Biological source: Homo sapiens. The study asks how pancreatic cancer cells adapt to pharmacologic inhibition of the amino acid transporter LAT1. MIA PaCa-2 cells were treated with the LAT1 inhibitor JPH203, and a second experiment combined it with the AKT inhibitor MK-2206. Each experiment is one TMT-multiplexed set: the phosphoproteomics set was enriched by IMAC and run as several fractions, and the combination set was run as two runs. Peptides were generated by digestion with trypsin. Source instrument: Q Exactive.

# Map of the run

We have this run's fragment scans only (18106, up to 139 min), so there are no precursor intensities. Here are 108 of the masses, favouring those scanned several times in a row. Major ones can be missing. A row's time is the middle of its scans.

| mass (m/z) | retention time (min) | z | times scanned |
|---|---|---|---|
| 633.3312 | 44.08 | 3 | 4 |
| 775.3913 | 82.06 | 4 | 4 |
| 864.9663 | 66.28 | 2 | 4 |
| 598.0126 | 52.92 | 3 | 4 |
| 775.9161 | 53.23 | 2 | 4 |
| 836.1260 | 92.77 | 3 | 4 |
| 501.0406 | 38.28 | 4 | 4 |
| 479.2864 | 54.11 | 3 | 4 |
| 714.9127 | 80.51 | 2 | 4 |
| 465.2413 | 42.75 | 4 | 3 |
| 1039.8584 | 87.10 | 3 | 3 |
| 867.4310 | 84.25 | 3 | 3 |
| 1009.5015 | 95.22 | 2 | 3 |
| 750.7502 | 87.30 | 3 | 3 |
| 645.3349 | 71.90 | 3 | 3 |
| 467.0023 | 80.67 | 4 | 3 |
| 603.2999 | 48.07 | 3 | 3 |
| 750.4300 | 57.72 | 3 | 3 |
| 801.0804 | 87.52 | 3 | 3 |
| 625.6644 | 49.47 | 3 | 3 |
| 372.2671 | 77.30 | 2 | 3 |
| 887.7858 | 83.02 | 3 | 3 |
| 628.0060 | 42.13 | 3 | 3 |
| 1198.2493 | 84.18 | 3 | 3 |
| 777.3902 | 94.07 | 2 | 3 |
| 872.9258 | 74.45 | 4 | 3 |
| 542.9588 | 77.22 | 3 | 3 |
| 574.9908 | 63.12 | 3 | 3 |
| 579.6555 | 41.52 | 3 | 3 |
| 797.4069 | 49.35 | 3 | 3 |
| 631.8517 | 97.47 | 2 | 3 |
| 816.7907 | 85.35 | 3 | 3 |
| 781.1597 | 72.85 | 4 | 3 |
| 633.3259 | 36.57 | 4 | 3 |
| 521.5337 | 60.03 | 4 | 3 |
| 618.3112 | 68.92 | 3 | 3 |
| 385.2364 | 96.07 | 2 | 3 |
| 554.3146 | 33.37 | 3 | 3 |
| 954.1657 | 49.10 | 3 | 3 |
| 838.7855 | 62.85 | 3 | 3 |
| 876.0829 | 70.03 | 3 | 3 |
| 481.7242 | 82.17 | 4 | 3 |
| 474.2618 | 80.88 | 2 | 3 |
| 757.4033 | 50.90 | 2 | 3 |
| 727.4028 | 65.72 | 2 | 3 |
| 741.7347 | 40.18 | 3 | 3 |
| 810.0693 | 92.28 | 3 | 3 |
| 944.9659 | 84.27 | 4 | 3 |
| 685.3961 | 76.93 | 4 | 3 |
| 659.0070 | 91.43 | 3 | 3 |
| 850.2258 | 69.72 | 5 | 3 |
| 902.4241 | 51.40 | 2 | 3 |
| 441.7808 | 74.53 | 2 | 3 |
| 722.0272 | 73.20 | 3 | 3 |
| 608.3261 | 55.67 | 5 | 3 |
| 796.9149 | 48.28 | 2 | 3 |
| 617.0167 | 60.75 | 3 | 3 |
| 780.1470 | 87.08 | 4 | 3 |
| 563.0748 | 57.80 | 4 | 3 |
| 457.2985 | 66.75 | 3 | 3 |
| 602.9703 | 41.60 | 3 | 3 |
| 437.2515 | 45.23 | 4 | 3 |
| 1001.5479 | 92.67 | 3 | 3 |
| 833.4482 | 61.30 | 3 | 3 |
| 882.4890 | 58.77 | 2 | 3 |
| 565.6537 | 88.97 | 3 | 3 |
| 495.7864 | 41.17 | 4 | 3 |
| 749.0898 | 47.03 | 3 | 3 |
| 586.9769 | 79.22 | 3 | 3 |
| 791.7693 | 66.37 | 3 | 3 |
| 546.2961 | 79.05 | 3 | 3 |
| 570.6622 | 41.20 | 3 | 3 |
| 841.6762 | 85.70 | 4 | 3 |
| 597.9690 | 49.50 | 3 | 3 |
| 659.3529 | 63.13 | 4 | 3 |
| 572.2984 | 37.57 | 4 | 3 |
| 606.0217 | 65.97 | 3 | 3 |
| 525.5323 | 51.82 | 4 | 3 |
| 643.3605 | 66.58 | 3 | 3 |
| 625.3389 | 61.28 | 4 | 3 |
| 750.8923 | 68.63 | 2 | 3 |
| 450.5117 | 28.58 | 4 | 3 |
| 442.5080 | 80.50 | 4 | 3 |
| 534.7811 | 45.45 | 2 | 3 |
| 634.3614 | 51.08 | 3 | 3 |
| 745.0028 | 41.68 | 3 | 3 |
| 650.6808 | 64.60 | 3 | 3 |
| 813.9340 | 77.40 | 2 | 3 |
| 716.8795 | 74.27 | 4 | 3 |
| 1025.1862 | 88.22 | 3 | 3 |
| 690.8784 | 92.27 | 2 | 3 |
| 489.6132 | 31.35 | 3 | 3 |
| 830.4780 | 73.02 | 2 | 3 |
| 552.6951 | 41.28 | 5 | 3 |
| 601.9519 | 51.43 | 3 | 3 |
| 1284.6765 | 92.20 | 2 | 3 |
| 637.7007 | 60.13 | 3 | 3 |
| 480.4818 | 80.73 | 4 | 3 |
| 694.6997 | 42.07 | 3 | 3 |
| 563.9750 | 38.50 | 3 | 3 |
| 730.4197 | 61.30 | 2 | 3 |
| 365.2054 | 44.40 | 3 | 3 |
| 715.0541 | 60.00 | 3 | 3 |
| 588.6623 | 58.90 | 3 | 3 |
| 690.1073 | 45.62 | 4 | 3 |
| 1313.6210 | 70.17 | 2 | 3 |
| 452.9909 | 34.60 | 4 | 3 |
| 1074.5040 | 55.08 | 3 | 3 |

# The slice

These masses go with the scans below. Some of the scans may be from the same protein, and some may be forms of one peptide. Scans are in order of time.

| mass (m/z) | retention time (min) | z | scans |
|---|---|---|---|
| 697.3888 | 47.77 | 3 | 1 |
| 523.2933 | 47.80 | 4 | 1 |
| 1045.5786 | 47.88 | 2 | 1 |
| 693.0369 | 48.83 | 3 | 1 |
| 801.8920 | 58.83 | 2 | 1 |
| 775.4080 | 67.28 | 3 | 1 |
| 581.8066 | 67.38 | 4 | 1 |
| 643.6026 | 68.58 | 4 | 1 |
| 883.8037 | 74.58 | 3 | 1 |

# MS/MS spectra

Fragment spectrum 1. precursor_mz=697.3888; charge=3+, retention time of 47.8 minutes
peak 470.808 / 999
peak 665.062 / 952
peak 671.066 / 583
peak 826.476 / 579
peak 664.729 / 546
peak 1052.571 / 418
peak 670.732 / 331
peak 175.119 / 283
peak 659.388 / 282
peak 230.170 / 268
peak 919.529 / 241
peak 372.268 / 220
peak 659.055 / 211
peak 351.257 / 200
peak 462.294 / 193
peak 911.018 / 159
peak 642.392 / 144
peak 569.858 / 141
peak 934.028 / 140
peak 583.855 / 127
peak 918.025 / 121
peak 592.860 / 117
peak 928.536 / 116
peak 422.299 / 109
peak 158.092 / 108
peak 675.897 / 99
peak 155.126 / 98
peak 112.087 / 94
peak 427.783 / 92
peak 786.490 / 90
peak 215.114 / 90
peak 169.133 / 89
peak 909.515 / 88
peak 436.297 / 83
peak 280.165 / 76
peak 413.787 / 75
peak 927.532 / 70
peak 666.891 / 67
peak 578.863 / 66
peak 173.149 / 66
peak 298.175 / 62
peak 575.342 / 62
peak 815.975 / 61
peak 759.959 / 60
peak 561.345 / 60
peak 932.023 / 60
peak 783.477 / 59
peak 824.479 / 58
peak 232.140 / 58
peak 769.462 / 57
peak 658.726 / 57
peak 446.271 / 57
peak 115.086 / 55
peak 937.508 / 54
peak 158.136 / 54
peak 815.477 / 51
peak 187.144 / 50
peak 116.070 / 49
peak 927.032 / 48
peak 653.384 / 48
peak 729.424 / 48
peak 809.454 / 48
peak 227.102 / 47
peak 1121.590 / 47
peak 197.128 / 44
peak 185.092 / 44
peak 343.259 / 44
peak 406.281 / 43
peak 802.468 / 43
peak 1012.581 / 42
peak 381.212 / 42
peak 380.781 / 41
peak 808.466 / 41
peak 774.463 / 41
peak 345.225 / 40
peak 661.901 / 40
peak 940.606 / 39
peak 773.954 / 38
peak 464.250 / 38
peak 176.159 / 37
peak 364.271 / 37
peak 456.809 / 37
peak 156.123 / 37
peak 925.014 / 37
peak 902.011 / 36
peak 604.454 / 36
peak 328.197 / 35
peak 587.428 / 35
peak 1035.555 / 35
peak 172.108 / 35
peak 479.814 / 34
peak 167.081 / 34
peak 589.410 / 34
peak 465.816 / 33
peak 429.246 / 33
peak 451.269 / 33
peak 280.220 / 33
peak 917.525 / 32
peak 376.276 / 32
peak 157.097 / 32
Leading candidate: (+229.16)-K(+229.16)RQS(+79.97)PEPSPVTLGR
ID confidence: almost certain, 99%
Not ruled out: none in contention
Annotation:
mz,ion
112.087,immonium R-NH3
158.092,y1-NH3
175.119,y1
215.114,y2-NH3
230.170,tag ion
232.140,y2
280.165,int PVT-H2O
298.175,int PVT
328.197,y3-NH3
345.225,y3
372.268,b2++
381.212,int PSPV
427.783,b3-NH3++
429.246,y4-NH3
436.297,b3++
446.271,y4
470.808,b4-H3PO4++
583.855,b6-H3PO4++
587.428,b1
642.392,y6
664.729,precursor-H3PO4+++
665.062,precursor-H3PO4+++ isotope
675.897,b8-H3PO4++
729.424,y7
773.954,b10-H3PO4++
774.463,b10-H3PO4++ isotope
808.466,y8-H2O
809.454,y8-NH3
824.479,b11-H3PO4++
826.476,y8
937.508,y9-H2O
940.606,b4-H3PO4
1052.571,y10
1121.590,y11-H3PO4

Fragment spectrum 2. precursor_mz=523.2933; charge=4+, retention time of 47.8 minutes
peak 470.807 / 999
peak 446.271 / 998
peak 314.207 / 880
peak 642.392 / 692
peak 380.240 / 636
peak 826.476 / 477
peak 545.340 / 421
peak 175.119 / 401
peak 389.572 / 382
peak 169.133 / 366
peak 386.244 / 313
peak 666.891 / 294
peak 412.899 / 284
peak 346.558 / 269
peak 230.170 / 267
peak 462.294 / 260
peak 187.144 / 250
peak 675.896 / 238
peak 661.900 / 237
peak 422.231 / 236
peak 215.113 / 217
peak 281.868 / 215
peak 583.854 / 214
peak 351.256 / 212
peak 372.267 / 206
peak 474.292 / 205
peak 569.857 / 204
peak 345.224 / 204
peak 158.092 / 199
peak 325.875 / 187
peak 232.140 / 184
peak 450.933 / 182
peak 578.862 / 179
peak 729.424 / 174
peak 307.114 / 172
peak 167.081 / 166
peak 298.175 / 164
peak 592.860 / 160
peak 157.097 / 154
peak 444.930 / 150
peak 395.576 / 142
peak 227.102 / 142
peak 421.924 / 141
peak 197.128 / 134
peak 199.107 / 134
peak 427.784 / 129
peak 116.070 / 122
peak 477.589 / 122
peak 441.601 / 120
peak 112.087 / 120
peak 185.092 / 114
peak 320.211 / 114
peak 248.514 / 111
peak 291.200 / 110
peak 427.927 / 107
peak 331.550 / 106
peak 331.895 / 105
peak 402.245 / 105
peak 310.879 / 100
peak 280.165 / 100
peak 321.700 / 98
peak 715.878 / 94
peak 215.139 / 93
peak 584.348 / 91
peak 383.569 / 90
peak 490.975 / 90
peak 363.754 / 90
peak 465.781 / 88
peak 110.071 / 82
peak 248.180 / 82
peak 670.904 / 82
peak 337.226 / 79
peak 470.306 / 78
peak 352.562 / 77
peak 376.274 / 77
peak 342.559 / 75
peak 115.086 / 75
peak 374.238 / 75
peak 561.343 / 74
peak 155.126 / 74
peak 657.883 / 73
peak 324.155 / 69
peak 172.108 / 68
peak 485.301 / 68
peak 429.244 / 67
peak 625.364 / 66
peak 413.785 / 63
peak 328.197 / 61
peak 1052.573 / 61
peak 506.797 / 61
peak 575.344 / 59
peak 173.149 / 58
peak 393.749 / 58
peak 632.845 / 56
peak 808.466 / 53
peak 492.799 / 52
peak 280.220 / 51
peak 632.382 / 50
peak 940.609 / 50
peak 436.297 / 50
Same neutral mass as scan 1, at another charge and at about the same time. Shared peaks include scan 1's y1, y2, y3, y4, y6, y7, y8 and y10.
Leading candidate: (+229.16)-K(+229.16)RQS(+79.97)PEPSPVTLGR
ID confidence: almost certain, 99%
Not ruled out: none in contention
Annotation:
mz,ion
112.087,immonium R-NH3
158.092,y1-NH3
175.119,y1
215.113,y2-NH3
230.170,tag ion
232.140,y2
248.514,b2+++
280.165,int PVT-H2O
291.200,b3+++
298.175,int PVT
314.207,int VTL
321.700,y6++
324.155,int PEP
328.197,y3-NH3
345.224,y3
363.754,b2-NH3++
372.267,b2++
422.231,b6+++
427.784,b3-NH3++
429.244,y4-NH3
436.297,b3++
446.271,y4
470.807,b4-H3PO4++
545.340,y5
583.854,b6-H3PO4++
625.364,y6-NH3
632.382,b7-H3PO4++
632.845,b6++
642.392,y6
675.896,b8-H3PO4++
715.878,b8-H2O++
729.424,y7
808.466,y8-H2O
826.476,y8
940.609,b4-H3PO4
1052.573,y10

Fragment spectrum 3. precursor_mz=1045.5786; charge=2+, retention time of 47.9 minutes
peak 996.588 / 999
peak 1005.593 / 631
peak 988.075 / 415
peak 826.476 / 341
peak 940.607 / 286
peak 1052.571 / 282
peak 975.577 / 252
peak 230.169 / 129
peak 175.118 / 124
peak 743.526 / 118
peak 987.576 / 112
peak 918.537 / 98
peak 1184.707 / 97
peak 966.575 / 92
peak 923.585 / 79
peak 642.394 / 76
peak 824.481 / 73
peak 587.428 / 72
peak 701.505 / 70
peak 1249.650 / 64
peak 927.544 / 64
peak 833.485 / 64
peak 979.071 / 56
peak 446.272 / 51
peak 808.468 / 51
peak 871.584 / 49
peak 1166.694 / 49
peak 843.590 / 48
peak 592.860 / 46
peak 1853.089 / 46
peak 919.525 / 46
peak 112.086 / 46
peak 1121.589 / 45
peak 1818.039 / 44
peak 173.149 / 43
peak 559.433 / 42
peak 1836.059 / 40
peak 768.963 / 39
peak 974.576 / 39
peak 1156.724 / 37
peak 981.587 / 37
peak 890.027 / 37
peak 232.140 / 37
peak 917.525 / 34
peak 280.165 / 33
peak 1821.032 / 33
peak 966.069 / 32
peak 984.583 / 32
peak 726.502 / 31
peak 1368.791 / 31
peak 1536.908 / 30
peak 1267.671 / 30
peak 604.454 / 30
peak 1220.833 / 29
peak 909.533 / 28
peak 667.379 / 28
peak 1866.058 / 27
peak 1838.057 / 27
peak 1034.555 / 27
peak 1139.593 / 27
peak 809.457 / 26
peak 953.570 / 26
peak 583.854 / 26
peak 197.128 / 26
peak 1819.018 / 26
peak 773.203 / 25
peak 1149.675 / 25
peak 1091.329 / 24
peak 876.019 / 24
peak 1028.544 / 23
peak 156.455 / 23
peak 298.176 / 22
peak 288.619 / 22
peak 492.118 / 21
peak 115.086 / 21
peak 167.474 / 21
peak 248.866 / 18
Same neutral mass as scan 2, in a different charge state and at about the same time. Recurring here: that scan's y1, y2, y4, y6, y8 and y10.
Leading candidate: (+229.16)-K(+229.16)RQS(+79.97)PEPSPVTLGR
ID confidence: almost certain, 99%
Not ruled out: none in contention
Annotation:
mz,ion
112.086,immonium R-NH3
175.118,y1
197.128,int PV
230.169,tag ion
232.140,y2
280.165,int PVT-H2O
298.176,int PVT
446.272,y4
559.433,a1
587.428,b1
642.394,y6
726.502,b2-NH3
743.526,b2
808.468,y8-H2O
809.457,y8-NH3
824.481,b11-H3PO4++
826.476,y8
843.590,a3
871.584,b3
909.533,b13-H3PO4++
940.607,b4-H3PO4
996.588,precursor-H3PO4++
1034.555,y10-H2O
1052.571,y10
1121.589,y11-H3PO4
1166.694,b6-H3PO4
1249.650,y12-H3PO4
1818.039,b13-H3PO4

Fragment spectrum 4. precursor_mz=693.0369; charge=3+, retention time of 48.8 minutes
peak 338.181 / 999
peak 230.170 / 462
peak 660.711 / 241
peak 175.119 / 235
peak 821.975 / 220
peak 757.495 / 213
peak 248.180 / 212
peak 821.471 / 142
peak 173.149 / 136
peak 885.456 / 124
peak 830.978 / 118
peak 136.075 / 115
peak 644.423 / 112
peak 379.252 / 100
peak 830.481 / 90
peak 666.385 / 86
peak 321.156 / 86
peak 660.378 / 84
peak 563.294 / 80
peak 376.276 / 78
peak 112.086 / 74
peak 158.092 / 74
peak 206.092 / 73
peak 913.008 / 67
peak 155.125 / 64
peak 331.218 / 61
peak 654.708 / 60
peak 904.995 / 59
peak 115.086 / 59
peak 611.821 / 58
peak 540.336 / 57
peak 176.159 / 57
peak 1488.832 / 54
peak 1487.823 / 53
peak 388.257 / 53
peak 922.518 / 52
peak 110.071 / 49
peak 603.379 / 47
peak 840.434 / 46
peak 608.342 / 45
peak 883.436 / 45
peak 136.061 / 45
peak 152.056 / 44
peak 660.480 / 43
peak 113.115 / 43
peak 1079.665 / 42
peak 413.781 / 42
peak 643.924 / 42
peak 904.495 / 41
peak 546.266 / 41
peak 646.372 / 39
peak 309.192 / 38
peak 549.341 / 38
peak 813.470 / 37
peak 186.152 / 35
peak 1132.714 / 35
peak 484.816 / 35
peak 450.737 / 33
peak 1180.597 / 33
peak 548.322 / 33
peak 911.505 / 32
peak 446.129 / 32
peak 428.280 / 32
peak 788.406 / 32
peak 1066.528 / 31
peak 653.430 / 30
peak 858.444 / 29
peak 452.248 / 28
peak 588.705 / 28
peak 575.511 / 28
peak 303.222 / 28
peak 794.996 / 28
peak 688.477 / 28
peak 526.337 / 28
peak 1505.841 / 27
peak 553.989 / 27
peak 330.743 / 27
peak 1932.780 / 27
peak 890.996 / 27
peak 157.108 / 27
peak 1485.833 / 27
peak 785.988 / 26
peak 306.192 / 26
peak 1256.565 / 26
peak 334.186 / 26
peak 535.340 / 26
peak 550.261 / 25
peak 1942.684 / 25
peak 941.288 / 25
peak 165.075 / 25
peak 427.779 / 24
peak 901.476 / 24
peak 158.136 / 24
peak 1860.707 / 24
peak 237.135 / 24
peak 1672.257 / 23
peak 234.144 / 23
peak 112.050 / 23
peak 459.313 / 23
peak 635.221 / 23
Leading candidate: (+229.16)-TK(+229.16)S(+79.97)PPQPPRPDYR
ID confidence: almost certain, 99%
Not ruled out: none in contention
Annotation:
mz,ion
112.086,immonium R-NH3
136.075,immonium Y
157.108,y1-H2O
158.092,y1-NH3
175.119,y1
230.170,tag ion
303.222,a1
321.156,y2-NH3
331.218,b1
338.181,y2
379.252,b3-H3PO4++
427.779,b4-H3PO4++
450.737,y7++
540.336,b6-H3PO4++
550.261,y4
563.294,y9++
611.821,y10++
660.378,precursor-H3PO4+++
660.480,a2
688.477,b2
757.495,b3-H3PO4
821.471,b11-H3PO4++
821.975,b11-H3PO4++ isotope
883.436,y7-NH3
1079.665,b6-H3PO4

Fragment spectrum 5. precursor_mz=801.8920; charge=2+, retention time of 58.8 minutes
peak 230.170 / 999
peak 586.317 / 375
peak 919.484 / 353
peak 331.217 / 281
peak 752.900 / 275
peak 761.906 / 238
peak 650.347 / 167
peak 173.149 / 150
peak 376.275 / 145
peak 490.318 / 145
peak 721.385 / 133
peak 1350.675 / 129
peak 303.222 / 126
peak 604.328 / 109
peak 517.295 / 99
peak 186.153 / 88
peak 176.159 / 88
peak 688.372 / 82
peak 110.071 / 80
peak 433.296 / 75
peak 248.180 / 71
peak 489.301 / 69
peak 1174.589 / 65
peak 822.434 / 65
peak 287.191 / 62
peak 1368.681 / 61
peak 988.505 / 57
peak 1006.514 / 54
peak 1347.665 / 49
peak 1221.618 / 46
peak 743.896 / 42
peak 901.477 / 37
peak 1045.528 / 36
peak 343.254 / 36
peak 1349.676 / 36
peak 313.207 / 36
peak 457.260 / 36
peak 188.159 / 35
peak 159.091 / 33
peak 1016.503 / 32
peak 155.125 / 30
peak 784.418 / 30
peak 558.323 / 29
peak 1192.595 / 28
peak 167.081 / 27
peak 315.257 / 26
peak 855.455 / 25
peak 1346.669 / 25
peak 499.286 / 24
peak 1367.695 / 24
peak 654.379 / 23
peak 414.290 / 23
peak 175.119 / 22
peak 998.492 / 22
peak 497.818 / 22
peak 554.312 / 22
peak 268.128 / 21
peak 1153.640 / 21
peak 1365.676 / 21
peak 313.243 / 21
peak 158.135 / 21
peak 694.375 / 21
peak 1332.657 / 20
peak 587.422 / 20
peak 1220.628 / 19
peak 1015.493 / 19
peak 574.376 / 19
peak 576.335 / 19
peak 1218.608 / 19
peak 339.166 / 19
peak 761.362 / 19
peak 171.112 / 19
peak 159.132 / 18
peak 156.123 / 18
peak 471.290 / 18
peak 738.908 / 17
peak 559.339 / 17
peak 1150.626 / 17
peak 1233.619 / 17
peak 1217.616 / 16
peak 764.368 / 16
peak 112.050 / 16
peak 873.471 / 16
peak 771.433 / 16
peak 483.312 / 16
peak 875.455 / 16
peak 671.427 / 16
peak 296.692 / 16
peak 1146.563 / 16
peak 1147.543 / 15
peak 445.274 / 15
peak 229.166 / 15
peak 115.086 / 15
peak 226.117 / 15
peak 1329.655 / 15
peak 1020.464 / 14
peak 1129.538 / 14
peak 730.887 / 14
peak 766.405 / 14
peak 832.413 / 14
Leading candidate: (+229.16)-TWS(+79.97)PTAC(+57.02)GGK(+229.16)
ID confidence: almost certain, 99%
Not ruled out: none in contention
Annotation:
mz,ion
159.091,immonium W
230.170,tag ion
303.222,a1
331.217,b1
376.275,y1
433.296,y2
489.301,a2
490.318,y3
499.286,b2-H2O
517.295,b2
586.317,b3-H3PO4
650.347,y4
721.385,y5
752.900,precursor-H3PO4++
784.418,b5-H3PO4
822.434,y6
855.455,b6-H3PO4
901.477,y7-H2O
919.484,y7
988.505,y8-H3PO4
1015.493,b7-H3PO4
1174.589,y9-H3PO4

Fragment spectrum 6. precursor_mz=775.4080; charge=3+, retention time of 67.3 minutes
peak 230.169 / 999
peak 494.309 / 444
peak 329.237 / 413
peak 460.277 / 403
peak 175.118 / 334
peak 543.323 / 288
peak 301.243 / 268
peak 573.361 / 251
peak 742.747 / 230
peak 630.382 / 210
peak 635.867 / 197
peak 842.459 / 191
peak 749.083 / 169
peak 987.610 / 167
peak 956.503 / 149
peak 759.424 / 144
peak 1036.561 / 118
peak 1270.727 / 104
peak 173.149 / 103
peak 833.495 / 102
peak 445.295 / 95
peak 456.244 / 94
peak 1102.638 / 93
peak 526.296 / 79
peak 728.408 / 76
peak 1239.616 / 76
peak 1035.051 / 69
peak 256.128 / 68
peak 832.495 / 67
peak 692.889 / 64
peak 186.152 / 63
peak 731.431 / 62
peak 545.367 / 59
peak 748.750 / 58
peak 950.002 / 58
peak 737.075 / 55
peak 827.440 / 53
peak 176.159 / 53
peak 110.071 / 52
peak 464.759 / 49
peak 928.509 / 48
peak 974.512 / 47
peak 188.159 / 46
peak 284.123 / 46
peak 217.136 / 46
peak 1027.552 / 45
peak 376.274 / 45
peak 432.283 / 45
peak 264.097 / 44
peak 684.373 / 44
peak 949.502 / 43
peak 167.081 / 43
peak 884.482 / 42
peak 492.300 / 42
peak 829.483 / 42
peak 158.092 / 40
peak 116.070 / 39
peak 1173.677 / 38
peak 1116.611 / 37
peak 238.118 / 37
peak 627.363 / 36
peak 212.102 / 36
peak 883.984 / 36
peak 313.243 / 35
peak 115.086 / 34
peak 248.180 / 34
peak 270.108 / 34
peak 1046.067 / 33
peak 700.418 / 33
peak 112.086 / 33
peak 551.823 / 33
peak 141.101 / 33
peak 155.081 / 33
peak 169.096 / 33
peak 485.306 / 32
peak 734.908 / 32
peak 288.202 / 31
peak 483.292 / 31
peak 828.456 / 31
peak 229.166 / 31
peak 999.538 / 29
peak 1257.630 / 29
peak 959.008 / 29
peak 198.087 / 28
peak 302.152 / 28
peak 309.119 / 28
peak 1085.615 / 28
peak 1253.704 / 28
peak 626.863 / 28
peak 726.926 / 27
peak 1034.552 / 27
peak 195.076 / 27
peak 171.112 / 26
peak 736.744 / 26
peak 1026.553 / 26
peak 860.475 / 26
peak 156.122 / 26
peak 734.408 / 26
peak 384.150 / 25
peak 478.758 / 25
Leading candidate: (+229.16)-VMLGET(+79.97)NPADSK(+229.16)PGTIR
ID confidence: almost certain, 99%
Not ruled out: none in contention
Annotation:
mz,ion
112.086,immonium R-NH3
141.101,int PA-CO
155.081,int PG
158.092,y1-NH3
169.096,int PA
171.112,int LG
175.118,y1
212.102,int NP
230.169,tag ion
238.118,int PGT-H2O
256.128,int PGT
284.123,int PAD
288.202,y2
301.243,a1
302.152,int MLG
329.237,b1
432.283,a2
445.295,int SK(+229.16)
460.277,b2
485.306,y7-H2O++
494.309,y7++
526.296,y5-NH3
543.323,y5
545.367,a3
551.823,y8++
573.361,b3
626.863,y10-H2O++
627.363,y10-H2O++ isotope
630.382,b4
635.867,y10++
684.373,y11-NH3++
692.889,y11++
728.408,int PADSK(+229.16)
731.431,a5
734.408,y12-H3PO4++
734.908,y12-H3PO4++ isotope
742.747,precursor-H3PO4+++
759.424,b5
827.440,y14-H3PO4++
842.459,b6-H3PO4
883.984,y15-H3PO4++
884.482,y15-H3PO4++ isotope
949.502,y16-H3PO4++
950.002,y16-H3PO4++ isotope
956.503,b7-H3PO4
987.610,y7
1026.553,b16-H3PO4++
1085.615,y8-NH3
1102.638,y8
1173.677,y9
1239.616,b10-H3PO4
1253.704,y10-NH3
1270.727,y10

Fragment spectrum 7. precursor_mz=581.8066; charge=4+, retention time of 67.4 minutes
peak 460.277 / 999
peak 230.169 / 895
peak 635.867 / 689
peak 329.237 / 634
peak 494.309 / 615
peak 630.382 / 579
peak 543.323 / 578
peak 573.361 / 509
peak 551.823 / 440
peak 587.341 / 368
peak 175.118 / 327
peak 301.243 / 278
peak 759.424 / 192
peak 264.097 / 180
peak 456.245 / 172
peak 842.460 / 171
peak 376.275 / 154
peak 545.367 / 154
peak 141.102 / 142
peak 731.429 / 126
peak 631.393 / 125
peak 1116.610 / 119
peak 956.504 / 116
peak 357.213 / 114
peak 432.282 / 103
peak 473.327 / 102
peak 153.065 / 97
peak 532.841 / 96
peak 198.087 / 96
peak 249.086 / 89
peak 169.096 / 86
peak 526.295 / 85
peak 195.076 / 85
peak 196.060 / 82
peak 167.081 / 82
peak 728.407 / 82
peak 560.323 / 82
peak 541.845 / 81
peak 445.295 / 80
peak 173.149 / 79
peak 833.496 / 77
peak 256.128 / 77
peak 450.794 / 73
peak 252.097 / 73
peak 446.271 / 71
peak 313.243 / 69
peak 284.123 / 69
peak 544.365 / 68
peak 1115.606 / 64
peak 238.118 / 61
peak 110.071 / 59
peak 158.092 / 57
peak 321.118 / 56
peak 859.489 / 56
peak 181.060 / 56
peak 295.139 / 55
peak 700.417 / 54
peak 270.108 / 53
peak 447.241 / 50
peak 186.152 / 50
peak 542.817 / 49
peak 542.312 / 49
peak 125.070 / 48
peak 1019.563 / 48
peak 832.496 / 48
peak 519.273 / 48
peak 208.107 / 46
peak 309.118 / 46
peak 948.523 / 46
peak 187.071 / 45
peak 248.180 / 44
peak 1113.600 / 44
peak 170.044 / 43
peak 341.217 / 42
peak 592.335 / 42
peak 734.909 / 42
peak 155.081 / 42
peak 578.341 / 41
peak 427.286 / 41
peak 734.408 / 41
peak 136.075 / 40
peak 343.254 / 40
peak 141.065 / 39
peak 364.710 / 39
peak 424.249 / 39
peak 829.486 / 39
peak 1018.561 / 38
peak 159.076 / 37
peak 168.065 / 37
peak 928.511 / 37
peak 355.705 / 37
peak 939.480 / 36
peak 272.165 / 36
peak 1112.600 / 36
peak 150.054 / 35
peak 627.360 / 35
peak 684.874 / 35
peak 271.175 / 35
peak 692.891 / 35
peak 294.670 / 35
The same neutral mass as scan 6, at another charge and at about the same time. The peaks in common include that scan's b4, b5, y1, y5, y7++, y8++, y10++ and y11++.
Leading candidate: (+229.16)-VMLGET(+79.97)NPADSK(+229.16)PGTIR
ID confidence: almost certain, 99%
Not ruled out: none in contention
Annotation:
mz,ion
141.065,int GT-H2O
141.102,int PA-CO
155.081,int PG
158.092,y1-NH3
159.076,int GT
169.096,int PA
175.118,y1
187.071,int GE
230.169,tag ion
238.118,int PGT-H2O
256.128,int PGT
271.175,y2-NH3
272.165,y5++
284.123,int PAD
301.243,a1
329.237,b1
424.249,y10+++
427.286,int SK(+229.16)-H2O
432.282,a2
445.295,int SK(+229.16)
446.271,y4
450.794,y6++
460.277,b2
494.309,y7++
526.295,y5-NH3
542.312,int DSK(+229.16)-H2O
542.817,y8-H2O++
543.323,y5
545.367,a3
551.823,y8++
560.323,int DSK(+229.16)
573.361,b3
578.341,y9-H2O++
587.341,y9++
627.360,y10-NH3++
630.382,b4
635.867,y10++
692.891,y11++
728.407,int PADSK(+229.16)
731.429,a5
734.408,y12-H3PO4++
734.909,y12-H3PO4++ isotope
759.424,b5
842.460,b6-H3PO4
956.504,b7-H3PO4

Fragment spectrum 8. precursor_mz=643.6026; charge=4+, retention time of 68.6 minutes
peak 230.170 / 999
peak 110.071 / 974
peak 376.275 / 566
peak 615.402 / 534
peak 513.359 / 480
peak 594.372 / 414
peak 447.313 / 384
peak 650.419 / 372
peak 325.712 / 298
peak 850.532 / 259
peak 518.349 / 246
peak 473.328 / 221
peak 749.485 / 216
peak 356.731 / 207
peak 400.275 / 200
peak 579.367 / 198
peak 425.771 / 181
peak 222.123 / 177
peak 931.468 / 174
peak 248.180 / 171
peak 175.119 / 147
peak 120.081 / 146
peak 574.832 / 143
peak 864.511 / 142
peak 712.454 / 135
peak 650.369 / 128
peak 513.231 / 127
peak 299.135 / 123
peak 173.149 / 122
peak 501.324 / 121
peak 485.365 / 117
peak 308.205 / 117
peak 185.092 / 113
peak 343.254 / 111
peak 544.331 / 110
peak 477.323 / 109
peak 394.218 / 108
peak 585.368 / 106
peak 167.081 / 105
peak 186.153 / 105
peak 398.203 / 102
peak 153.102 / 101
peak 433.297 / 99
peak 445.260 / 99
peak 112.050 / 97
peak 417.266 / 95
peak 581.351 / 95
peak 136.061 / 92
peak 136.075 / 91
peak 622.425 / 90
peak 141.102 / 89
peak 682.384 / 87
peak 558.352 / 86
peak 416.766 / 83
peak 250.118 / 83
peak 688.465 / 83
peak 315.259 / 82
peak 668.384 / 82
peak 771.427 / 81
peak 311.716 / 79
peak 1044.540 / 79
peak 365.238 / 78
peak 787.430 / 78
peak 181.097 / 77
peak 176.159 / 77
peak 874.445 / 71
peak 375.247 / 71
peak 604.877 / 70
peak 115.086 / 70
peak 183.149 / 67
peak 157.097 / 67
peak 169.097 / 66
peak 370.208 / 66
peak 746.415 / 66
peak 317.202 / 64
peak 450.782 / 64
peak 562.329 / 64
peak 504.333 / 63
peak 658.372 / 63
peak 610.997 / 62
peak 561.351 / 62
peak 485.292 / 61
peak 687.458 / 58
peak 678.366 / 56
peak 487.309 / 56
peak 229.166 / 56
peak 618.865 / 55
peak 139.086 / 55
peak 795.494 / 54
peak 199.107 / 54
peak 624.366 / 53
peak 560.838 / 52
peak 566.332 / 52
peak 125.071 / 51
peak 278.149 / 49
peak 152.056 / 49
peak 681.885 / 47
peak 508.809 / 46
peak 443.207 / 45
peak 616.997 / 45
Leading candidate: (+229.16)-LGLHVTPSNVDQVST(+79.97)PPAAK(+229.16) with an M+2 precursor
ID confidence: highly likely, 85%
Not ruled out: (+229.16)-LGLHVTPSNVDQVS(+79.97)TPPAAK(+229.16) with an M+2 precursor - less likely, 15%
These differ only in where the modification sits.
Annotation (best match):
mz,ion
110.071,immonium H
141.102,int PA-CO
157.097,int PS-CO
167.081,int PS-H2O
169.097,int PA
181.097,int TP-H2O
185.092,int PS
199.107,int TP
230.170,tag ion
299.135,int PSN
308.205,y4++
315.259,a1
325.712,b4++
343.254,b1
356.731,y5++
375.247,b5++
376.275,y1
398.203,int PSNV
400.275,b2
416.766,b6-H2O++
417.266,b6-H2O++ isotope
425.771,b6++
447.313,y2
485.365,a3
501.324,y3-NH3
508.809,b8-H2O++
513.231,int PSNVD
513.359,b3
518.349,y3
574.832,b9++
615.402,y4
622.425,a4
624.366,b10++
650.419,b4
681.885,b11++
682.384,b11++ isotope
712.454,y5
749.485,b5
795.494,y6-H3PO4
850.532,b6

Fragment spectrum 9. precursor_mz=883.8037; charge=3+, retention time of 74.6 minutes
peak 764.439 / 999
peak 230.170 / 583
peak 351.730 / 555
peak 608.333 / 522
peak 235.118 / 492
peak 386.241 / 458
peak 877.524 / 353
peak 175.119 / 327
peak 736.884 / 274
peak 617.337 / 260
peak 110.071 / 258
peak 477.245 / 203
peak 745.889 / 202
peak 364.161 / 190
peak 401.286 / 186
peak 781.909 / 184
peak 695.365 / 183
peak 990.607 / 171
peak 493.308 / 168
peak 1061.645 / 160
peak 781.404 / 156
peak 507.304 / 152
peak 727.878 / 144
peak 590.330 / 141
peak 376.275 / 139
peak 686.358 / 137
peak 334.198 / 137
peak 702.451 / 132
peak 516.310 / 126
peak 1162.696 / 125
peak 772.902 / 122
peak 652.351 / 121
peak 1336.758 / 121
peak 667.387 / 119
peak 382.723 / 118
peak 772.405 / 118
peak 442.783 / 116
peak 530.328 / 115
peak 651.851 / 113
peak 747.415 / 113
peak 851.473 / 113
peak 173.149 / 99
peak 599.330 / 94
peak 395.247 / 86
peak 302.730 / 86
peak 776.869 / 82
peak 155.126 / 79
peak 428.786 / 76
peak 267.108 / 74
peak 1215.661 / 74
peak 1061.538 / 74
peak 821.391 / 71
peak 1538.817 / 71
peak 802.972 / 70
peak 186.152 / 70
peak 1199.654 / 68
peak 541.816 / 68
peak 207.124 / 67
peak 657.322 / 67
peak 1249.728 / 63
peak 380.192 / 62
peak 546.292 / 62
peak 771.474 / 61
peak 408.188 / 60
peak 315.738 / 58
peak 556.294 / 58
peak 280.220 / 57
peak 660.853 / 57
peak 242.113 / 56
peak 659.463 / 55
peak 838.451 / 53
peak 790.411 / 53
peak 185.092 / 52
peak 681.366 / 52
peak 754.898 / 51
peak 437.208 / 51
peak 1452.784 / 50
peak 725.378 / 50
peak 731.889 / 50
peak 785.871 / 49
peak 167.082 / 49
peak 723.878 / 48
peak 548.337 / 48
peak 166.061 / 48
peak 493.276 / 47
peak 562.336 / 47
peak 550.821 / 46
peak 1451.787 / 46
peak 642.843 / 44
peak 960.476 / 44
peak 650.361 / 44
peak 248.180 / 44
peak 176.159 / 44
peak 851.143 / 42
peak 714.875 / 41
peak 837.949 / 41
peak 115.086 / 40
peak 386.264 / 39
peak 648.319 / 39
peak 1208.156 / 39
Leading candidate: (+229.16)-K(+229.16)DS(+79.97)LESDSSTAIIPHELIR
ID confidence: almost certain, 99%
Not ruled out: none in contention
Annotation:
mz,ion
110.071,immonium H
175.119,y1
207.124,int PH-CO
230.170,tag ion
235.118,int PH
267.108,int HE
334.198,y5++
351.730,b2++
364.161,int PHE
380.192,int HEL
382.723,y6++
386.241,b3-H3PO4++
401.286,y3
442.783,b4-H3PO4++
477.245,int IPHE
493.276,int HELI
507.304,b5-H3PO4++
530.328,y4
550.821,b6-H3PO4++
556.294,b5++
590.330,int PHELI
608.333,b7-H3PO4++
648.319,b7-H2O++
650.361,y5-NH3
651.851,b8-H3PO4++
652.351,b8-H3PO4++ isotope
657.322,b7++
667.387,y5
695.365,b9-H3PO4++
702.451,b2
745.889,b10-H3PO4++
747.415,y6-NH3
764.439,y6
771.474,b3-H3PO4
781.404,b11-H3PO4++
781.909,b11-H3PO4++ isotope
785.871,b10-H2O++
821.391,b11-H2O++
837.949,b12-H3PO4++
838.451,b12-H3PO4++ isotope
851.143,precursor-H3PO4+++
851.473,precursor-H3PO4+++ isotope
877.524,y7
990.607,y8
1061.645,y9
1162.696,y10
1215.661,b7-H3PO4
1249.728,y11
1336.758,y12
1451.787,y13
1452.784,y13 isotope
1538.817,y14

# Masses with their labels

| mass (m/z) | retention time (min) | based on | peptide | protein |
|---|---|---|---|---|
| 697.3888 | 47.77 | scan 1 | (+229.16)-K(+229.16)RQS(+79.97)PEPSPVTLGR | BAZ1A |
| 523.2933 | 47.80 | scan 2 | (+229.16)-K(+229.16)RQS(+79.97)PEPSPVTLGR | BAZ1A |
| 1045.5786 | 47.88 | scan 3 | (+229.16)-K(+229.16)RQS(+79.97)PEPSPVTLGR | BAZ1A |
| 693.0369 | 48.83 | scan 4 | (+229.16)-TK(+229.16)S(+79.97)PPQPPRPDYR | SHB |
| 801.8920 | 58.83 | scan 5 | (+229.16)-TWS(+79.97)PTAC(+57.02)GGK(+229.16) | SHB |
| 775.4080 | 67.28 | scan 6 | (+229.16)-VMLGET(+79.97)NPADSK(+229.16)PGTIR | NME2P1 (or a close relative) |
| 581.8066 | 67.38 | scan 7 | (+229.16)-VMLGET(+79.97)NPADSK(+229.16)PGTIR | NME2P1 (or a close relative) |
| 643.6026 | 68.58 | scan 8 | (+229.16)-LGLHVTPSNVDQVST(+79.97)PPAAK(+229.16) with an M+2 precursor (site uncertain) | BAZ1A |
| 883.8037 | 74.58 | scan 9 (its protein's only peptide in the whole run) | (+229.16)-K(+229.16)DS(+79.97)LESDSSTAIIPHELIR | SUFU (rests on one peptide) |

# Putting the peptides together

- Scans 1, 2, 3 and 8: 2 peptides of Bromodomain adjacent to zinc finger domain protein 1A (BAZ1A, Q9NRL2). These scans cover residues 1410-1423 and 1533-1552 of its 1556 residues.
- Scans 4 and 5: 2 peptides of SH2 domain-containing adapter protein B (SHB, Q15464). These scans cover residues 16-28 and 209-218 of its 509 residues.